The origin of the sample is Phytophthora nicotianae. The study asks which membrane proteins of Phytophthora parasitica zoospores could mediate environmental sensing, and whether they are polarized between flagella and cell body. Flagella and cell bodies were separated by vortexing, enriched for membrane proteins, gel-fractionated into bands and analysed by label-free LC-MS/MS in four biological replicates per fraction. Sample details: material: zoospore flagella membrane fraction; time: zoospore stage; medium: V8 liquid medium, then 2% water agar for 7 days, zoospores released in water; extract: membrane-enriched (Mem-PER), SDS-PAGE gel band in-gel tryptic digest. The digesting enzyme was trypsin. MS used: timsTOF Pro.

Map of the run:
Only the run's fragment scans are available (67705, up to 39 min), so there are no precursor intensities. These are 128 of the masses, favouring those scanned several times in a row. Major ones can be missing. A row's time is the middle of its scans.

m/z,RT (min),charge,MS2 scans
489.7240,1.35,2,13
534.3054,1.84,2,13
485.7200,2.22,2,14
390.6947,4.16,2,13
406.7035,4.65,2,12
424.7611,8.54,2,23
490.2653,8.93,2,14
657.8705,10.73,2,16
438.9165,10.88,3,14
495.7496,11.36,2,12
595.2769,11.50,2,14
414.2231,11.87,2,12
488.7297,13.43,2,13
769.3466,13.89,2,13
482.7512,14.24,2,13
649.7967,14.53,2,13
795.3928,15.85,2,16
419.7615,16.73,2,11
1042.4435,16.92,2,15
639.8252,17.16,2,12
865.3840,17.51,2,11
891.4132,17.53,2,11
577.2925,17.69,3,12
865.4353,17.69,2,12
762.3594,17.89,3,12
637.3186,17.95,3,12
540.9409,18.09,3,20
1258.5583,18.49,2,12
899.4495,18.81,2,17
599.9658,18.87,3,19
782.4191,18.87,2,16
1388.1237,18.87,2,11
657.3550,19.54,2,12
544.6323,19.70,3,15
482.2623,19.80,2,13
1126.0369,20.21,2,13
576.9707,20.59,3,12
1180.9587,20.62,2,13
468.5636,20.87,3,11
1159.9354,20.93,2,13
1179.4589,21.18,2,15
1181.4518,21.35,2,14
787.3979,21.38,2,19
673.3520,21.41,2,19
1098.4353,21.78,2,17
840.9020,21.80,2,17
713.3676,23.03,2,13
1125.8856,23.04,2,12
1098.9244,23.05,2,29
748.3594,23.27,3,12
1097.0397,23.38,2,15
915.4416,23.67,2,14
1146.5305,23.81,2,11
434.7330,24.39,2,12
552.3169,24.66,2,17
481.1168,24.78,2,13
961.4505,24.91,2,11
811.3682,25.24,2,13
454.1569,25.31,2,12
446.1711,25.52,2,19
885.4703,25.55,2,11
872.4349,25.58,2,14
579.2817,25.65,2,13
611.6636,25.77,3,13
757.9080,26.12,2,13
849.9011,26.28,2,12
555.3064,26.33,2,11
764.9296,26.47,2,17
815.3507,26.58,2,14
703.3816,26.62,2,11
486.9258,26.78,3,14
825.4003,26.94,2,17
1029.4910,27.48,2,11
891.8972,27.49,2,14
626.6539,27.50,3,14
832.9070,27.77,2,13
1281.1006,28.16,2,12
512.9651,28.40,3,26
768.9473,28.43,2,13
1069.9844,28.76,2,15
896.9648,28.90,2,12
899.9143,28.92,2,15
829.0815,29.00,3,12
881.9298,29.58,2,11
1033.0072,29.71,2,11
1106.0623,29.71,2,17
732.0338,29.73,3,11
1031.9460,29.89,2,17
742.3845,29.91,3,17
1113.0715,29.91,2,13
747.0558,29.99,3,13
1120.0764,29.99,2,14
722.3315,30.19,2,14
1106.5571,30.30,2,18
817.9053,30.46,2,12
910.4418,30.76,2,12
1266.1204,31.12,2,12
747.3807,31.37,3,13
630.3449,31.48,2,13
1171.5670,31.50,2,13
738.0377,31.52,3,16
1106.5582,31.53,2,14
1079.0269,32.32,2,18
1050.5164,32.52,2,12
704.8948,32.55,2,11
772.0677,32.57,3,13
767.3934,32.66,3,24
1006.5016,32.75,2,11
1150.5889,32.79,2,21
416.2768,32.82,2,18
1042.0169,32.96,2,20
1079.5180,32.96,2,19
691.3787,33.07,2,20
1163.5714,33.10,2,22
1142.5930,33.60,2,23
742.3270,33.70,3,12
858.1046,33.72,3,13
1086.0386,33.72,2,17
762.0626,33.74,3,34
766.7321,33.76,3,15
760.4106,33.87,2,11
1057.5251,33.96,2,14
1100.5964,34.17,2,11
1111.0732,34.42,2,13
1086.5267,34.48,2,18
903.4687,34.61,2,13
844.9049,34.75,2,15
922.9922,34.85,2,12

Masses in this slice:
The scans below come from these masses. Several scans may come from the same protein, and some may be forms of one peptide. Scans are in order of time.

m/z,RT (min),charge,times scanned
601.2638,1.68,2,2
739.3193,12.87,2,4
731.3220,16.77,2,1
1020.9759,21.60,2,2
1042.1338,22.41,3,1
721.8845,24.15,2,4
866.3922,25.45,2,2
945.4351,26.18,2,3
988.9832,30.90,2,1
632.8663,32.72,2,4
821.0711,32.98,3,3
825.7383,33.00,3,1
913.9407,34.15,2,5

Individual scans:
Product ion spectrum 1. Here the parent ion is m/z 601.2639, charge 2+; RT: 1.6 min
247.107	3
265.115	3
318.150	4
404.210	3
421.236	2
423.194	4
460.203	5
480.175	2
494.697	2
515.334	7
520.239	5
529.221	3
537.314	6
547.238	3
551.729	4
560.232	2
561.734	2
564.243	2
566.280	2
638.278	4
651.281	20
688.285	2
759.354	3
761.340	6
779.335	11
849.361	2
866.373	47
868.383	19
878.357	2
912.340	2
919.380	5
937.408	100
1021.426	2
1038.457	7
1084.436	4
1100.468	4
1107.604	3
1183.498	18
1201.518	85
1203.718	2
Best hit: YTASQSC[+57.0215]AADK, probability 99%
Annotated peaks:
247.107	3	b2-H2O+
265.115	3	b2+
318.150	4	b3-H2O+
404.210	3	y4+
421.236	2	unassigned
423.194	4	b4+
460.203	5	y9-H2O++
480.175	2	unassigned
494.697	2	unassigned
515.334	7	unassigned
520.239	5	unassigned
529.221	3	unassigned
537.314	6	unassigned
547.238	3	unassigned
551.729	4	unassigned
560.232	2	unassigned
561.734	2	unassigned
564.243	2	y5+
566.280	2	unassigned
638.278	4	b6+
651.281	20	y6+
688.285	2	unassigned
759.354	3	unassigned
761.340	6	unassigned
779.335	11	y7+
849.361	2	unassigned
866.373	47	y8+
868.383	19	unassigned
878.357	2	unassigned
912.340	2	unassigned
919.380	5	y9-H2O+
937.408	100	y9+
1021.426	2	y10-NH3+
1038.457	7	y10+
1084.436	4	unassigned
1100.468	4	unassigned
1107.604	3	unassigned
1183.498	18	unassigned
1201.518	85	p+
1203.718	2	unassigned

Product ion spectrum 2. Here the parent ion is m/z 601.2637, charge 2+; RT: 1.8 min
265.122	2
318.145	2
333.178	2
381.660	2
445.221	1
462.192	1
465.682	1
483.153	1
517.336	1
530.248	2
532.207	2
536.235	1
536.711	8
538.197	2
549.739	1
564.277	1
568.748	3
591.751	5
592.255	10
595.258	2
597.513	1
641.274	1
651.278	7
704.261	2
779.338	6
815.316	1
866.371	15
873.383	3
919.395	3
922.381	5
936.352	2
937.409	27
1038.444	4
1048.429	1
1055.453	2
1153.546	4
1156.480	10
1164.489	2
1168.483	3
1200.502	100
Same precursor as scan 1 and at about the same time. Recurring here: that scan's b2+, y6+, y7+, y8+ and y9+.
Best hit: YTASQSC[+57.0215]AADK, probability 99%
Annotated peaks:
265.122	2	b2+
318.145	2	b3-H2O+
333.178	2	y3+
381.660	2	y7-NH3++
445.221	1	unassigned
462.192	1	unassigned
465.682	1	unassigned
483.153	1	unassigned
517.336	1	unassigned
530.248	2	unassigned
532.207	2	unassigned
536.235	1	unassigned
536.711	8	unassigned
538.197	2	unassigned
549.739	1	unassigned
564.277	1	unassigned
568.748	3	unassigned
591.751	5	unassigned
592.255	10	p-H2O++
595.258	2	unassigned
597.513	1	unassigned
641.274	1	unassigned
651.278	7	y6+
704.261	2	unassigned
779.338	6	y7+
815.316	1	unassigned
866.371	15	y8+
873.383	3	unassigned
919.395	3	y9-H2O+
922.381	5	b9-H2O+
936.352	2	unassigned
937.409	27	y9+
1038.444	4	unassigned
1048.429	1	unassigned
1055.453	2	unassigned
1153.546	4	unassigned
1156.480	10	unassigned
1164.489	2	unassigned
1168.483	3	unassigned
1200.502	100	unassigned

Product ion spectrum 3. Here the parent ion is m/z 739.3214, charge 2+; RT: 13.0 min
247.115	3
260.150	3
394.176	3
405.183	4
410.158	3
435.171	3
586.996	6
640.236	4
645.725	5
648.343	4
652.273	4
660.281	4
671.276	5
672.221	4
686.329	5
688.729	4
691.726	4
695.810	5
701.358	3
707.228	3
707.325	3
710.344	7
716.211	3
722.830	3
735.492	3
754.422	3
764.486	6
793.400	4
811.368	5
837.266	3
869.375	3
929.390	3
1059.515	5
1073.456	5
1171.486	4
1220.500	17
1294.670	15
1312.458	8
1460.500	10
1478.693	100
Best hit: SAVM[+15.9949]FDTTTNSC[+57.0215]K, probability 99%
Annotated peaks:
247.115	3	unassigned
260.150	3	unassigned
394.176	3	y3+
405.183	4	b4+
410.158	3	unassigned
435.171	3	unassigned
586.996	6	unassigned
640.236	4	unassigned
645.725	5	unassigned
648.343	4	unassigned
652.273	4	unassigned
660.281	4	y11++
671.276	5	unassigned
672.221	4	unassigned
686.329	5	unassigned
688.729	4	unassigned
691.726	4	unassigned
695.810	5	y12++
701.358	3	unassigned
707.228	3	unassigned
707.325	3	p-CH4SO++
710.344	7	unassigned
716.211	3	unassigned
722.830	3	unassigned
735.492	3	unassigned
754.422	3	unassigned
764.486	6	unassigned
793.400	4	unassigned
811.368	5	y7+
837.266	3	unassigned
869.375	3	b8+
929.390	3	unassigned
1059.515	5	unassigned
1073.456	5	y9+
1171.486	4	b11+
1220.500	17	y10+
1294.670	15	unassigned
1312.458	8	unassigned
1460.500	10	unassigned
1478.693	100	unassigned

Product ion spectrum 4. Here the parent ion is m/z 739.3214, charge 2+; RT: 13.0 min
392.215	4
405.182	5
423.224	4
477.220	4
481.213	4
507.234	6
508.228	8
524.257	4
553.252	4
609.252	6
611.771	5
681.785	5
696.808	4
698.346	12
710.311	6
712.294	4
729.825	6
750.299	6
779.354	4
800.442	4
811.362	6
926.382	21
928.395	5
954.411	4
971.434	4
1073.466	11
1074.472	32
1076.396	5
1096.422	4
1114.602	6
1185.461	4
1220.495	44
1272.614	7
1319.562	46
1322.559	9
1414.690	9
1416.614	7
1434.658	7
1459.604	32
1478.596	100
The same precursor as scan 3 and at about the same time. Recurring here: that scan's b4+, y7+, y9+ and y10+.
Best hit: SAVM[+15.9949]FDTTTNSC[+57.0215]K, probability 99%
Annotated peaks:
392.215	4	unassigned
405.182	5	b4+
423.224	4	unassigned
477.220	4	unassigned
481.213	4	unassigned
507.234	6	unassigned
508.228	8	y4+
524.257	4	unassigned
553.252	4	unassigned
609.252	6	unassigned
611.771	5	unassigned
681.785	5	unassigned
696.808	4	unassigned
698.346	12	unassigned
710.311	6	y6+
712.294	4	unassigned
729.825	6	unassigned
750.299	6	b7-H2O+
779.354	4	unassigned
800.442	4	unassigned
811.362	6	y7+
926.382	21	y8+
928.395	5	unassigned
954.411	4	unassigned
971.434	4	unassigned
1073.466	11	y9+
1074.472	32	unassigned
1076.396	5	unassigned
1096.422	4	unassigned
1114.602	6	unassigned
1185.461	4	unassigned
1220.495	44	y10+
1272.614	7	unassigned
1319.562	46	y11+
1322.559	9	unassigned
1414.690	9	unassigned
1416.614	7	unassigned
1434.658	7	unassigned
1459.604	32	unassigned
1478.596	100	unassigned

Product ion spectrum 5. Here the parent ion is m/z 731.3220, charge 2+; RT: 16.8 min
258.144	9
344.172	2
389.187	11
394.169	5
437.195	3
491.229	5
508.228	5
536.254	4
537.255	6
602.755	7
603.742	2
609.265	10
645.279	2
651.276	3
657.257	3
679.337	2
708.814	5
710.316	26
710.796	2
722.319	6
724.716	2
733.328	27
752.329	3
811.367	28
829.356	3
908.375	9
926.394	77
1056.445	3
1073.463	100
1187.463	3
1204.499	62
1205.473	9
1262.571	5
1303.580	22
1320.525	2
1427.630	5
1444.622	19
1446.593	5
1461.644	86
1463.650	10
Compared with scan 3, the neutral mass is about 16.00 Da lighter. Recurring here: scan 3's y3+, y7+ and y9+. Moved by the same mass: scan 3's b4+ to 389.187, y10+ to 1204.499.
Best hit: SAVMFDTTTNSC[+57.0215]K, probability 99%
Annotated peaks:
258.144	9	b3+
344.172	2	unassigned
389.187	11	b4+
394.169	5	y3+
437.195	3	unassigned
491.229	5	unassigned
508.228	5	y4+
536.254	4	b5+
537.255	6	unassigned
602.755	7	y10++
603.742	2	unassigned
609.265	10	y5+
645.279	2	unassigned
651.276	3	b6+
657.257	3	unassigned
679.337	2	unassigned
708.814	5	unassigned
710.316	26	y6+
710.796	2	unassigned
722.319	6	p-H2O++
724.716	2	unassigned
733.328	27	unassigned
752.329	3	b7+
811.367	28	y7+
829.356	3	unassigned
908.375	9	y8-H2O+
926.394	77	y8+
1056.445	3	y9-NH3+
1073.463	100	y9+
1187.463	3	y10-NH3+
1204.499	62	y10+
1205.473	9	unassigned
1262.571	5	unassigned
1303.580	22	y11+
1320.525	2	unassigned
1427.630	5	unassigned
1444.622	19	unassigned
1446.593	5	unassigned
1461.644	86	p+
1463.650	10	unassigned

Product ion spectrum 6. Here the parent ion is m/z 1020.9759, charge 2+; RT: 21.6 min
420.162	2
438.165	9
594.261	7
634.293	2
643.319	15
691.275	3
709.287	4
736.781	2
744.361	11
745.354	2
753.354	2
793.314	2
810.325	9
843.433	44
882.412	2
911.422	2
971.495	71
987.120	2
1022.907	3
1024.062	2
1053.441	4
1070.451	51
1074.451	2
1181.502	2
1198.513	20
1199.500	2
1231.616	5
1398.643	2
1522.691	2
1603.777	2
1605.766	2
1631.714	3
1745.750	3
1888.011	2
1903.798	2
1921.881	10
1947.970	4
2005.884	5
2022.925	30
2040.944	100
Best hit: RADNSVTVQPYTDGVC[+57.0215]GTT, probability 99%
Annotated peaks:
420.162	2	y4-H2O+
438.165	9	y4+
594.261	7	y6+
634.293	2	unassigned
643.319	15	b6+
691.275	3	y7-H2O+
709.287	4	y7+
736.781	2	unassigned
744.361	11	b7+
745.354	2	unassigned
753.354	2	unassigned
793.314	2	unassigned
810.325	9	y8+
843.433	44	b8+
882.412	2	b16++
911.422	2	unassigned
971.495	71	b9+
987.120	2	unassigned
1022.907	3	unassigned
1024.062	2	unassigned
1053.441	4	unassigned
1070.451	51	y10+
1074.451	2	unassigned
1181.502	2	unassigned
1198.513	20	y11+
1199.500	2	unassigned
1231.616	5	b11+
1398.643	2	y13+
1522.691	2	unassigned
1603.777	2	b15+
1605.766	2	unassigned
1631.714	3	unassigned
1745.750	3	unassigned
1888.011	2	unassigned
1903.798	2	unassigned
1921.881	10	b18+
1947.970	4	unassigned
2005.884	5	unassigned
2022.925	30	unassigned
2040.944	100	p+

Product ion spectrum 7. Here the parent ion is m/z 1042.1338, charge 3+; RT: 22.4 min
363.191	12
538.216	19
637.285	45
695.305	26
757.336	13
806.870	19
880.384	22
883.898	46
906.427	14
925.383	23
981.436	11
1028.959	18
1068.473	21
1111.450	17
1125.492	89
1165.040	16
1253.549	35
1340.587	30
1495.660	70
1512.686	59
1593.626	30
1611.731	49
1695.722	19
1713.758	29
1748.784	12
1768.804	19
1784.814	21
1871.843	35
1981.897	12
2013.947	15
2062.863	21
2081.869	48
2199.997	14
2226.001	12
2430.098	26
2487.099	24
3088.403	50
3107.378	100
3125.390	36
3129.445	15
Best hit: TYSDAVC[+57.0215]GAGETTTVVTASQGSTNAC[+57.0215]TADTK, probability 99%
Annotated peaks:
363.191	12	y3+
538.216	19	b5+
637.285	45	b6+
695.305	26	y6+
757.336	13	unassigned
806.870	19	unassigned
880.384	22	y8+
883.898	46	unassigned
906.427	14	y18++
925.383	23	b9+
981.436	11	y9+
1028.959	18	unassigned
1068.473	21	y10+
1111.450	17	b11+
1125.492	89	y11+
1165.040	16	unassigned
1253.549	35	y12+
1340.587	30	y13+
1495.660	70	b15-H2O+
1512.686	59	y15+
1593.626	30	unassigned
1611.731	49	y16+
1695.722	19	unassigned
1713.758	29	b17+
1748.784	12	unassigned
1768.804	19	unassigned
1784.814	21	b18+
1871.843	35	b19+
1981.897	12	b20-H2O+
2013.947	15	y20+
2062.863	21	unassigned
2081.869	48	unassigned
2199.997	14	y22+
2226.001	12	unassigned
2430.098	26	b25+
2487.099	24	unassigned
3088.403	50	unassigned
3107.378	100	unassigned
3125.390	36	unassigned
3129.445	15	unassigned

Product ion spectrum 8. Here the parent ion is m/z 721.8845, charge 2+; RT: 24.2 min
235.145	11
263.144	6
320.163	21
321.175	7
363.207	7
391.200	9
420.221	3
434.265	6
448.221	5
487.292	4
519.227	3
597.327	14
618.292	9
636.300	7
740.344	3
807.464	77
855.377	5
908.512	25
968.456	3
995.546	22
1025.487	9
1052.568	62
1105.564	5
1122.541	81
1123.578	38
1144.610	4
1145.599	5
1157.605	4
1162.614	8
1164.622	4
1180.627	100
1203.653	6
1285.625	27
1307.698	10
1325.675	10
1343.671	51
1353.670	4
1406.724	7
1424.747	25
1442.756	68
Best hit: VYGAGSTPLYLSSK, probability 99%
Annotated peaks:
235.145	11	a2+
263.144	6	b2+
320.163	21	b3+
321.175	7	y3+
363.207	7	a4+
391.200	9	b4+
420.221	3	unassigned
434.265	6	y4+
448.221	5	b5+
487.292	4	PLYL internal
519.227	3	unassigned
597.327	14	y5+
618.292	9	b7-H2O+
636.300	7	b7+
740.344	3	unassigned
807.464	77	y7+
855.377	5	unassigned
908.512	25	y8+
968.456	3	unassigned
995.546	22	y9+
1025.487	9	unassigned
1052.568	62	y10+
1105.564	5	unassigned
1122.541	81	unassigned
1123.578	38	unassigned
1144.610	4	unassigned
1145.599	5	unassigned
1157.605	4	unassigned
1162.614	8	y12-H2O+
1164.622	4	unassigned
1180.627	100	y12+
1203.653	6	unassigned
1285.625	27	unassigned
1307.698	10	unassigned
1325.675	10	y13-H2O+
1343.671	51	unassigned
1353.670	4	unassigned
1406.724	7	unassigned
1424.747	25	unassigned
1442.756	68	p+
Further peaks fit a co-eluting peptide: ASYPGLDYSDVEK [z=2] - y7+ 855.377 | y8+ 968.456 | y9+ 1025.487 | y10+ 1122.541

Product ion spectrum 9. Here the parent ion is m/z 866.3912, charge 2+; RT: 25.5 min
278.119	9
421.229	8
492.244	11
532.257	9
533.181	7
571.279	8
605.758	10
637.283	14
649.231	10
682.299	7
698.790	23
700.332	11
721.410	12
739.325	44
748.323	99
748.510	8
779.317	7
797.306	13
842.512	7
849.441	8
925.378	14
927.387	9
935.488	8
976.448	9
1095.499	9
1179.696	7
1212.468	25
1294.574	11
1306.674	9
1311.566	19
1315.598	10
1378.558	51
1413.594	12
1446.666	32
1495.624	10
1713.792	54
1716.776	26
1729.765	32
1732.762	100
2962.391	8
Best hit: TYSDAVC[+57.0215]GAGETTTVVT, probability 90%
Annotated peaks:
278.119	9	unassigned
421.229	8	unassigned
492.244	11	unassigned
532.257	9	unassigned
533.181	7	unassigned
571.279	8	unassigned
605.758	10	unassigned
637.283	14	b6+
649.231	10	unassigned
682.299	7	unassigned
698.790	23	unassigned
700.332	11	unassigned
721.410	12	unassigned
739.325	44	unassigned
748.323	99	unassigned
748.510	8	unassigned
779.317	7	b7-H2O+
797.306	13	b7+
842.512	7	unassigned
849.441	8	unassigned
925.378	14	b9+
927.387	9	unassigned
935.488	8	unassigned
976.448	9	unassigned
1095.499	9	y11+
1179.696	7	unassigned
1212.468	25	b12+
1294.574	11	unassigned
1306.674	9	unassigned
1311.566	19	unassigned
1315.598	10	unassigned
1378.558	51	unassigned
1413.594	12	unassigned
1446.666	32	unassigned
1495.624	10	b15-H2O+
1713.792	54	unassigned
1716.776	26	unassigned
1729.765	32	unassigned
1732.762	100	unassigned
2962.391	8	unassigned

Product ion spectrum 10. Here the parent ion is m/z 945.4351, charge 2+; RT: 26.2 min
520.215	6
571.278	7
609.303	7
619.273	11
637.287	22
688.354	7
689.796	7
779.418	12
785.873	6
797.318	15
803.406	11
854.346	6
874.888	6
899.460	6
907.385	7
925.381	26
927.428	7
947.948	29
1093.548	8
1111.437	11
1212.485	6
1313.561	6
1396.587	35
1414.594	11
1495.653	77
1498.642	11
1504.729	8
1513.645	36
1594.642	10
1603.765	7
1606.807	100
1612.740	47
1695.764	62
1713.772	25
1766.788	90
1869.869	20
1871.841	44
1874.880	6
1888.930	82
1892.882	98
Compared with scan 9, this peptide measures about 158.09 Da heavier. Shared peaks include that scan's b6+, b7+, b9+ and b12+.
Best hit: TYSDAVC[+57.0215]GAGETTTVVTAS, probability 99%
Annotated peaks:
520.215	6	b5-H2O+
571.278	7	unassigned
609.303	7	unassigned
619.273	11	b6-H2O+
637.287	22	b6+
688.354	7	unassigned
689.796	7	unassigned
779.418	12	y8+
785.873	6	unassigned
797.318	15	b7+
803.406	11	unassigned
854.346	6	b8+
874.888	6	unassigned
899.460	6	unassigned
907.385	7	b9-H2O+
925.381	26	b9+
927.428	7	unassigned
947.948	29	unassigned
1093.548	8	y12+
1111.437	11	b11+
1212.485	6	b12+
1313.561	6	b13+
1396.587	35	b14-H2O+
1414.594	11	b14+
1495.653	77	b15-H2O+
1498.642	11	unassigned
1504.729	8	unassigned
1513.645	36	b15+
1594.642	10	unassigned
1603.765	7	unassigned
1606.807	100	unassigned
1612.740	47	b16+
1695.764	62	b17-H2O+
1713.772	25	b17+
1766.788	90	b18-H2O+
1869.869	20	unassigned
1871.841	44	unassigned
1874.880	6	unassigned
1888.930	82	unassigned
1892.882	98	unassigned

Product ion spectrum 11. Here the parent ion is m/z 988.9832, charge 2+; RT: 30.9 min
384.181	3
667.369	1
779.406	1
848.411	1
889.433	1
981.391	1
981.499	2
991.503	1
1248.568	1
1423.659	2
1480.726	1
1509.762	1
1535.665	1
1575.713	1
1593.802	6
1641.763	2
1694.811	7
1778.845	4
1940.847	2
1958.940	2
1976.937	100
Best hit: YTAGQSC[+57.0215]ADDKLLGITTY, probability 85%
Annotated peaks:
384.181	3	y3+
667.369	1	y6+
779.406	1	unassigned
848.411	1	unassigned
889.433	1	b17-H2O++
981.391	1	unassigned
981.499	2	unassigned
991.503	1	unassigned
1248.568	1	unassigned
1423.659	2	b13+
1480.726	1	unassigned
1509.762	1	unassigned
1535.665	1	unassigned
1575.713	1	unassigned
1593.802	6	unassigned
1641.763	2	unassigned
1694.811	7	b16+
1778.845	4	b17-NH3+
1940.847	2	unassigned
1958.940	2	unassigned
1976.937	100	p+

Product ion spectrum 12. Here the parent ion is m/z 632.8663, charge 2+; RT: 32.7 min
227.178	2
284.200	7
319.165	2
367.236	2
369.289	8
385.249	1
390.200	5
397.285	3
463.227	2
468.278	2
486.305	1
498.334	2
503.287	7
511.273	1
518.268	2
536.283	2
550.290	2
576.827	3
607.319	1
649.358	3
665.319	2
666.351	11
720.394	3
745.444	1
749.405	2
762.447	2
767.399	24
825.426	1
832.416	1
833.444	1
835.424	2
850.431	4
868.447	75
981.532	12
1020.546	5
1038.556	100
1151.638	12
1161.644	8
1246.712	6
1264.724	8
Best hit: LLGITTYLADGK, probability 99%
Annotated peaks:
227.178	2	b2+
284.200	7	b3+
319.165	2	y3+
367.236	2	unassigned
369.289	8	a4+
385.249	1	LGIT internal
390.200	5	y4+
397.285	3	b4+
463.227	2	unassigned
468.278	2	unassigned
486.305	1	unassigned
498.334	2	b5+
503.287	7	y5+
511.273	1	y10-NH3++
518.268	2	unassigned
536.283	2	unassigned
550.290	2	unassigned
576.827	3	unassigned
607.319	1	unassigned
649.358	3	unassigned
665.319	2	unassigned
666.351	11	y6+
720.394	3	unassigned
745.444	1	unassigned
749.405	2	unassigned
762.447	2	b7+
767.399	24	y7+
825.426	1	unassigned
832.416	1	unassigned
833.444	1	unassigned
835.424	2	unassigned
850.431	4	y8-H2O+
868.447	75	y8+
981.532	12	y9+
1020.546	5	y10-H2O+
1038.556	100	y10+
1151.638	12	y11+
1161.644	8	unassigned
1246.712	6	unassigned
1264.724	8	p+

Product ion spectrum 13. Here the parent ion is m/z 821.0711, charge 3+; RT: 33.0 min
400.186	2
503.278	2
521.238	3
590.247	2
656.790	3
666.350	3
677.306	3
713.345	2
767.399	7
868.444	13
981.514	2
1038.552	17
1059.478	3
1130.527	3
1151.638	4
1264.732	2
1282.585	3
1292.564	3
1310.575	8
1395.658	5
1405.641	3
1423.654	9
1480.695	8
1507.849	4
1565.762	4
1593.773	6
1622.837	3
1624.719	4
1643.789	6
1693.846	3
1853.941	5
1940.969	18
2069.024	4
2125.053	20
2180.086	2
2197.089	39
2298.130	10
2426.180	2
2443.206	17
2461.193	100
Relative to scan 12, this peptide measures about 1196.47 Da heavier. Shared peaks include scan 12's y5+, y6+, y7+, y8+, y9+, y10+ and y11+. Shifted by that mass: that scan's b2+ to 1423.654 (b13+ here), b3+ to 1480.695 (b14+ here), b4+ to 1593.773 (b15+ here).
Best hit: YTAGQSC[+57.0215]ADDKLLGITTYLADGK, probability 99%
Annotated peaks:
400.186	2	unassigned
503.278	2	y5+
521.238	3	b5+
590.247	2	b11-H2O++
656.790	3	unassigned
666.350	3	y6+
677.306	3	unassigned
713.345	2	unassigned
767.399	7	y7+
868.444	13	y8+
981.514	2	y9+
1038.552	17	y10+
1059.478	3	unassigned
1130.527	3	unassigned
1151.638	4	y11+
1264.732	2	y12+
1282.585	3	a12+
1292.564	3	b12-H2O+
1310.575	8	b12+
1395.658	5	a13+
1405.641	3	b13-H2O+
1423.654	9	b13+
1480.695	8	b14+
1507.849	4	y14+
1565.762	4	a15+
1593.773	6	b15+
1622.837	3	unassigned
1624.719	4	unassigned
1643.789	6	unassigned
1693.846	3	unassigned
1853.941	5	y17+
1940.969	18	y18+
2069.024	4	y19+
2125.053	20	b20-H2O+
2180.086	2	y21-NH3+
2197.089	39	y21+
2298.130	10	y22+
2426.180	2	unassigned
2443.206	17	unassigned
2461.193	100	p+

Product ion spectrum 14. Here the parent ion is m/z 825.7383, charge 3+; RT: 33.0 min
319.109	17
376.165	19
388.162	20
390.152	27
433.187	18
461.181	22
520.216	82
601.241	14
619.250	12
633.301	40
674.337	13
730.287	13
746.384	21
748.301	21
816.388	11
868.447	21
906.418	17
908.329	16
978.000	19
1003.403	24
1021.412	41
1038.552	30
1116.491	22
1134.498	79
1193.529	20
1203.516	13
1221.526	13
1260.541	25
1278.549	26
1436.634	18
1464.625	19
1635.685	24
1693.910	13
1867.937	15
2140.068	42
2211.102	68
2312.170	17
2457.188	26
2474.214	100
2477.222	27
Best hit: YTAGQSC[+71.0371]ADDKLLGITTYLADGK, probability 35%
Annotated peaks:
319.109	17	unassigned
376.165	19	unassigned
388.162	20	unassigned
390.152	27	unassigned
433.187	18	unassigned
461.181	22	QSC[+71.0371]A internal
520.216	82	unassigned
601.241	14	unassigned
619.250	12	unassigned
633.301	40	unassigned
674.337	13	unassigned
730.287	13	unassigned
746.384	21	unassigned
748.301	21	unassigned
816.388	11	unassigned
868.447	21	y8+
906.418	17	unassigned
908.329	16	unassigned
978.000	19	y18++
1003.403	24	unassigned
1021.412	41	unassigned
1038.552	30	y10+
1116.491	22	unassigned
1134.498	79	unassigned
1193.529	20	unassigned
1203.516	13	unassigned
1221.526	13	unassigned
1260.541	25	unassigned
1278.549	26	unassigned
1436.634	18	unassigned
1464.625	19	unassigned
1635.685	24	unassigned
1693.910	13	y16+
1867.937	15	unassigned
2140.068	42	y20+
2211.102	68	y21+
2312.170	17	y22+
2457.188	26	unassigned
2474.214	100	unassigned
2477.222	27	unassigned

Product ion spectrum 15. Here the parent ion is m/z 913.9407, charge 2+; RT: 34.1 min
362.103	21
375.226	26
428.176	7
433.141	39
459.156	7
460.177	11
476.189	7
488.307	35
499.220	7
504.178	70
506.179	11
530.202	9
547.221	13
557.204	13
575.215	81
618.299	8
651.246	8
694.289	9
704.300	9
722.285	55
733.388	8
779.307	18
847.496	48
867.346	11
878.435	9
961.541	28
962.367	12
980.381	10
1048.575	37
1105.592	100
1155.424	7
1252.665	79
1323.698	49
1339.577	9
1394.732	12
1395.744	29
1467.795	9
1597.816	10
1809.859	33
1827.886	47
Best hit: DDMAAAFGSNPYVIVEK, probability 99%
Annotated peaks:
362.103	21	b3+
375.226	26	y3+
428.176	7	unassigned
433.141	39	b4+
459.156	7	unassigned
460.177	11	unassigned
476.189	7	unassigned
488.307	35	y4+
499.220	7	unassigned
504.178	70	b5+
506.179	11	unassigned
530.202	9	unassigned
547.221	13	a6+
557.204	13	b6-H2O+
575.215	81	b6+
618.299	8	unassigned
651.246	8	unassigned
694.289	9	a7+
704.300	9	unassigned
722.285	55	b7+
733.388	8	y14++
779.307	18	b8+
847.496	48	y7+
867.346	11	unassigned
878.435	9	unassigned
961.541	28	y8+
962.367	12	b10-H2O+
980.381	10	b10+
1048.575	37	y9+
1105.592	100	y10+
1155.424	7	unassigned
1252.665	79	y11+
1323.698	49	y12+
1339.577	9	b13+
1394.732	12	y13+
1395.744	29	unassigned
1467.795	9	unassigned
1597.816	10	unassigned
1809.859	33	unassigned
1827.886	47	unassigned

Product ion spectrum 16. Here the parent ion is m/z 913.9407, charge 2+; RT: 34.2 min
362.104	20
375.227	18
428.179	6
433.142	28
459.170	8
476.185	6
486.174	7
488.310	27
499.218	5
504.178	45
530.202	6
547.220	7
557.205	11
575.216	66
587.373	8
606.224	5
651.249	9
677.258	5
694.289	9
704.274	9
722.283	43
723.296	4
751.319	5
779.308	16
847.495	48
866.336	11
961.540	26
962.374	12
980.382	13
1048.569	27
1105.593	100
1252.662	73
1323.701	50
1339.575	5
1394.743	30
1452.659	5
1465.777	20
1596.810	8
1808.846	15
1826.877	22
The same precursor as scan 15 and at about the same time. Recurring here: scan 15's y4+, y7+, y8+, y9+, y10+, y11+, y12+ and y13+.
Best hit: DDMAAAFGSNPYVIVEK, probability 99%
Annotated peaks:
362.104	20	b3+
375.227	18	y3+
428.179	6	unassigned
433.142	28	b4+
459.170	8	unassigned
476.185	6	a5+
486.174	7	b5-H2O+
488.310	27	y4+
499.218	5	unassigned
504.178	45	b5+
530.202	6	unassigned
547.220	7	a6+
557.205	11	b6-H2O+
575.216	66	b6+
587.373	8	y5+
606.224	5	unassigned
651.249	9	unassigned
677.258	5	unassigned
694.289	9	a7+
704.274	9	b7-H2O+
722.283	43	b7+
723.296	4	unassigned
751.319	5	unassigned
779.308	16	b8+
847.495	48	y7+
866.336	11	b9+
961.540	26	y8+
962.374	12	b10-H2O+
980.382	13	b10+
1048.569	27	y9+
1105.593	100	y10+
1252.662	73	y11+
1323.701	50	y12+
1339.575	5	b13+
1394.743	30	y13+
1452.659	5	b14+
1465.777	20	y14+
1596.810	8	y15+
1808.846	15	unassigned
1826.877	22	p+

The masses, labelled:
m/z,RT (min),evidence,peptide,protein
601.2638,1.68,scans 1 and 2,YTASQSC[+57.0215]AADK,Uncharacterized protein (A0A0W8CW84)
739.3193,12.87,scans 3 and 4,SAVM[+15.9949]FDTTTNSC[+57.0215]K,Uncharacterized protein (A0A0W8CW84)
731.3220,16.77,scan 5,SAVMFDTTTNSC[+57.0215]K,Uncharacterized protein (A0A0W8CW84)
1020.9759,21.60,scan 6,RADNSVTVQPYTDGVC[+57.0215]GTT,Uncharacterized protein (A0A0W8CW84)
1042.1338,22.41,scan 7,TYSDAVC[+57.0215]GAGETTTVVTASQGSTNAC[+57.0215]TADTK,Uncharacterized protein (A0A0W8CW84)
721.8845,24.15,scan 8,VYGAGSTPLYLSSK,Uncharacterized protein (A0A0W8CW84)
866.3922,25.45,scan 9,TYSDAVC[+57.0215]GAGETTTVVT,Uncharacterized protein (A0A0W8CW84)
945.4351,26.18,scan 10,TYSDAVC[+57.0215]GAGETTTVVTAS,Uncharacterized protein (A0A0W8CW84)
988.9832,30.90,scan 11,YTAGQSC[+57.0215]ADDKLLGITTY,Uncharacterized protein (A0A0W8CW84)
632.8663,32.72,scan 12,LLGITTYLADGK,Uncharacterized protein (A0A0W8CW84)
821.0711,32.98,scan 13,YTAGQSC[+57.0215]ADDKLLGITTYLADGK,Uncharacterized protein (A0A0W8CW84)
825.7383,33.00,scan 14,YTAGQSC[+71.0371]ADDKLLGITTYLADGK (only a guess),"Uncharacterized protein (A0A0W8CW84), if the peptide is right"
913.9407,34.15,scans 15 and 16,DDMAAAFGSNPYVIVEK,Uncharacterized protein (A0A0W8CW84)

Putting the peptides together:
- Scans 1, 2, 3, 4, 5, 6, 7, 8, 9, 10, 11, 12, 13, 15 and 16: 11 peptides of Uncharacterized protein (AM587_10004340, A0A0W8CW84). These scans cover residues 1012-1024, 1084-1106, 1130-1174, 1228-1267 and 1282-1300 of its 3014 residues. Scan 14 may belong here too.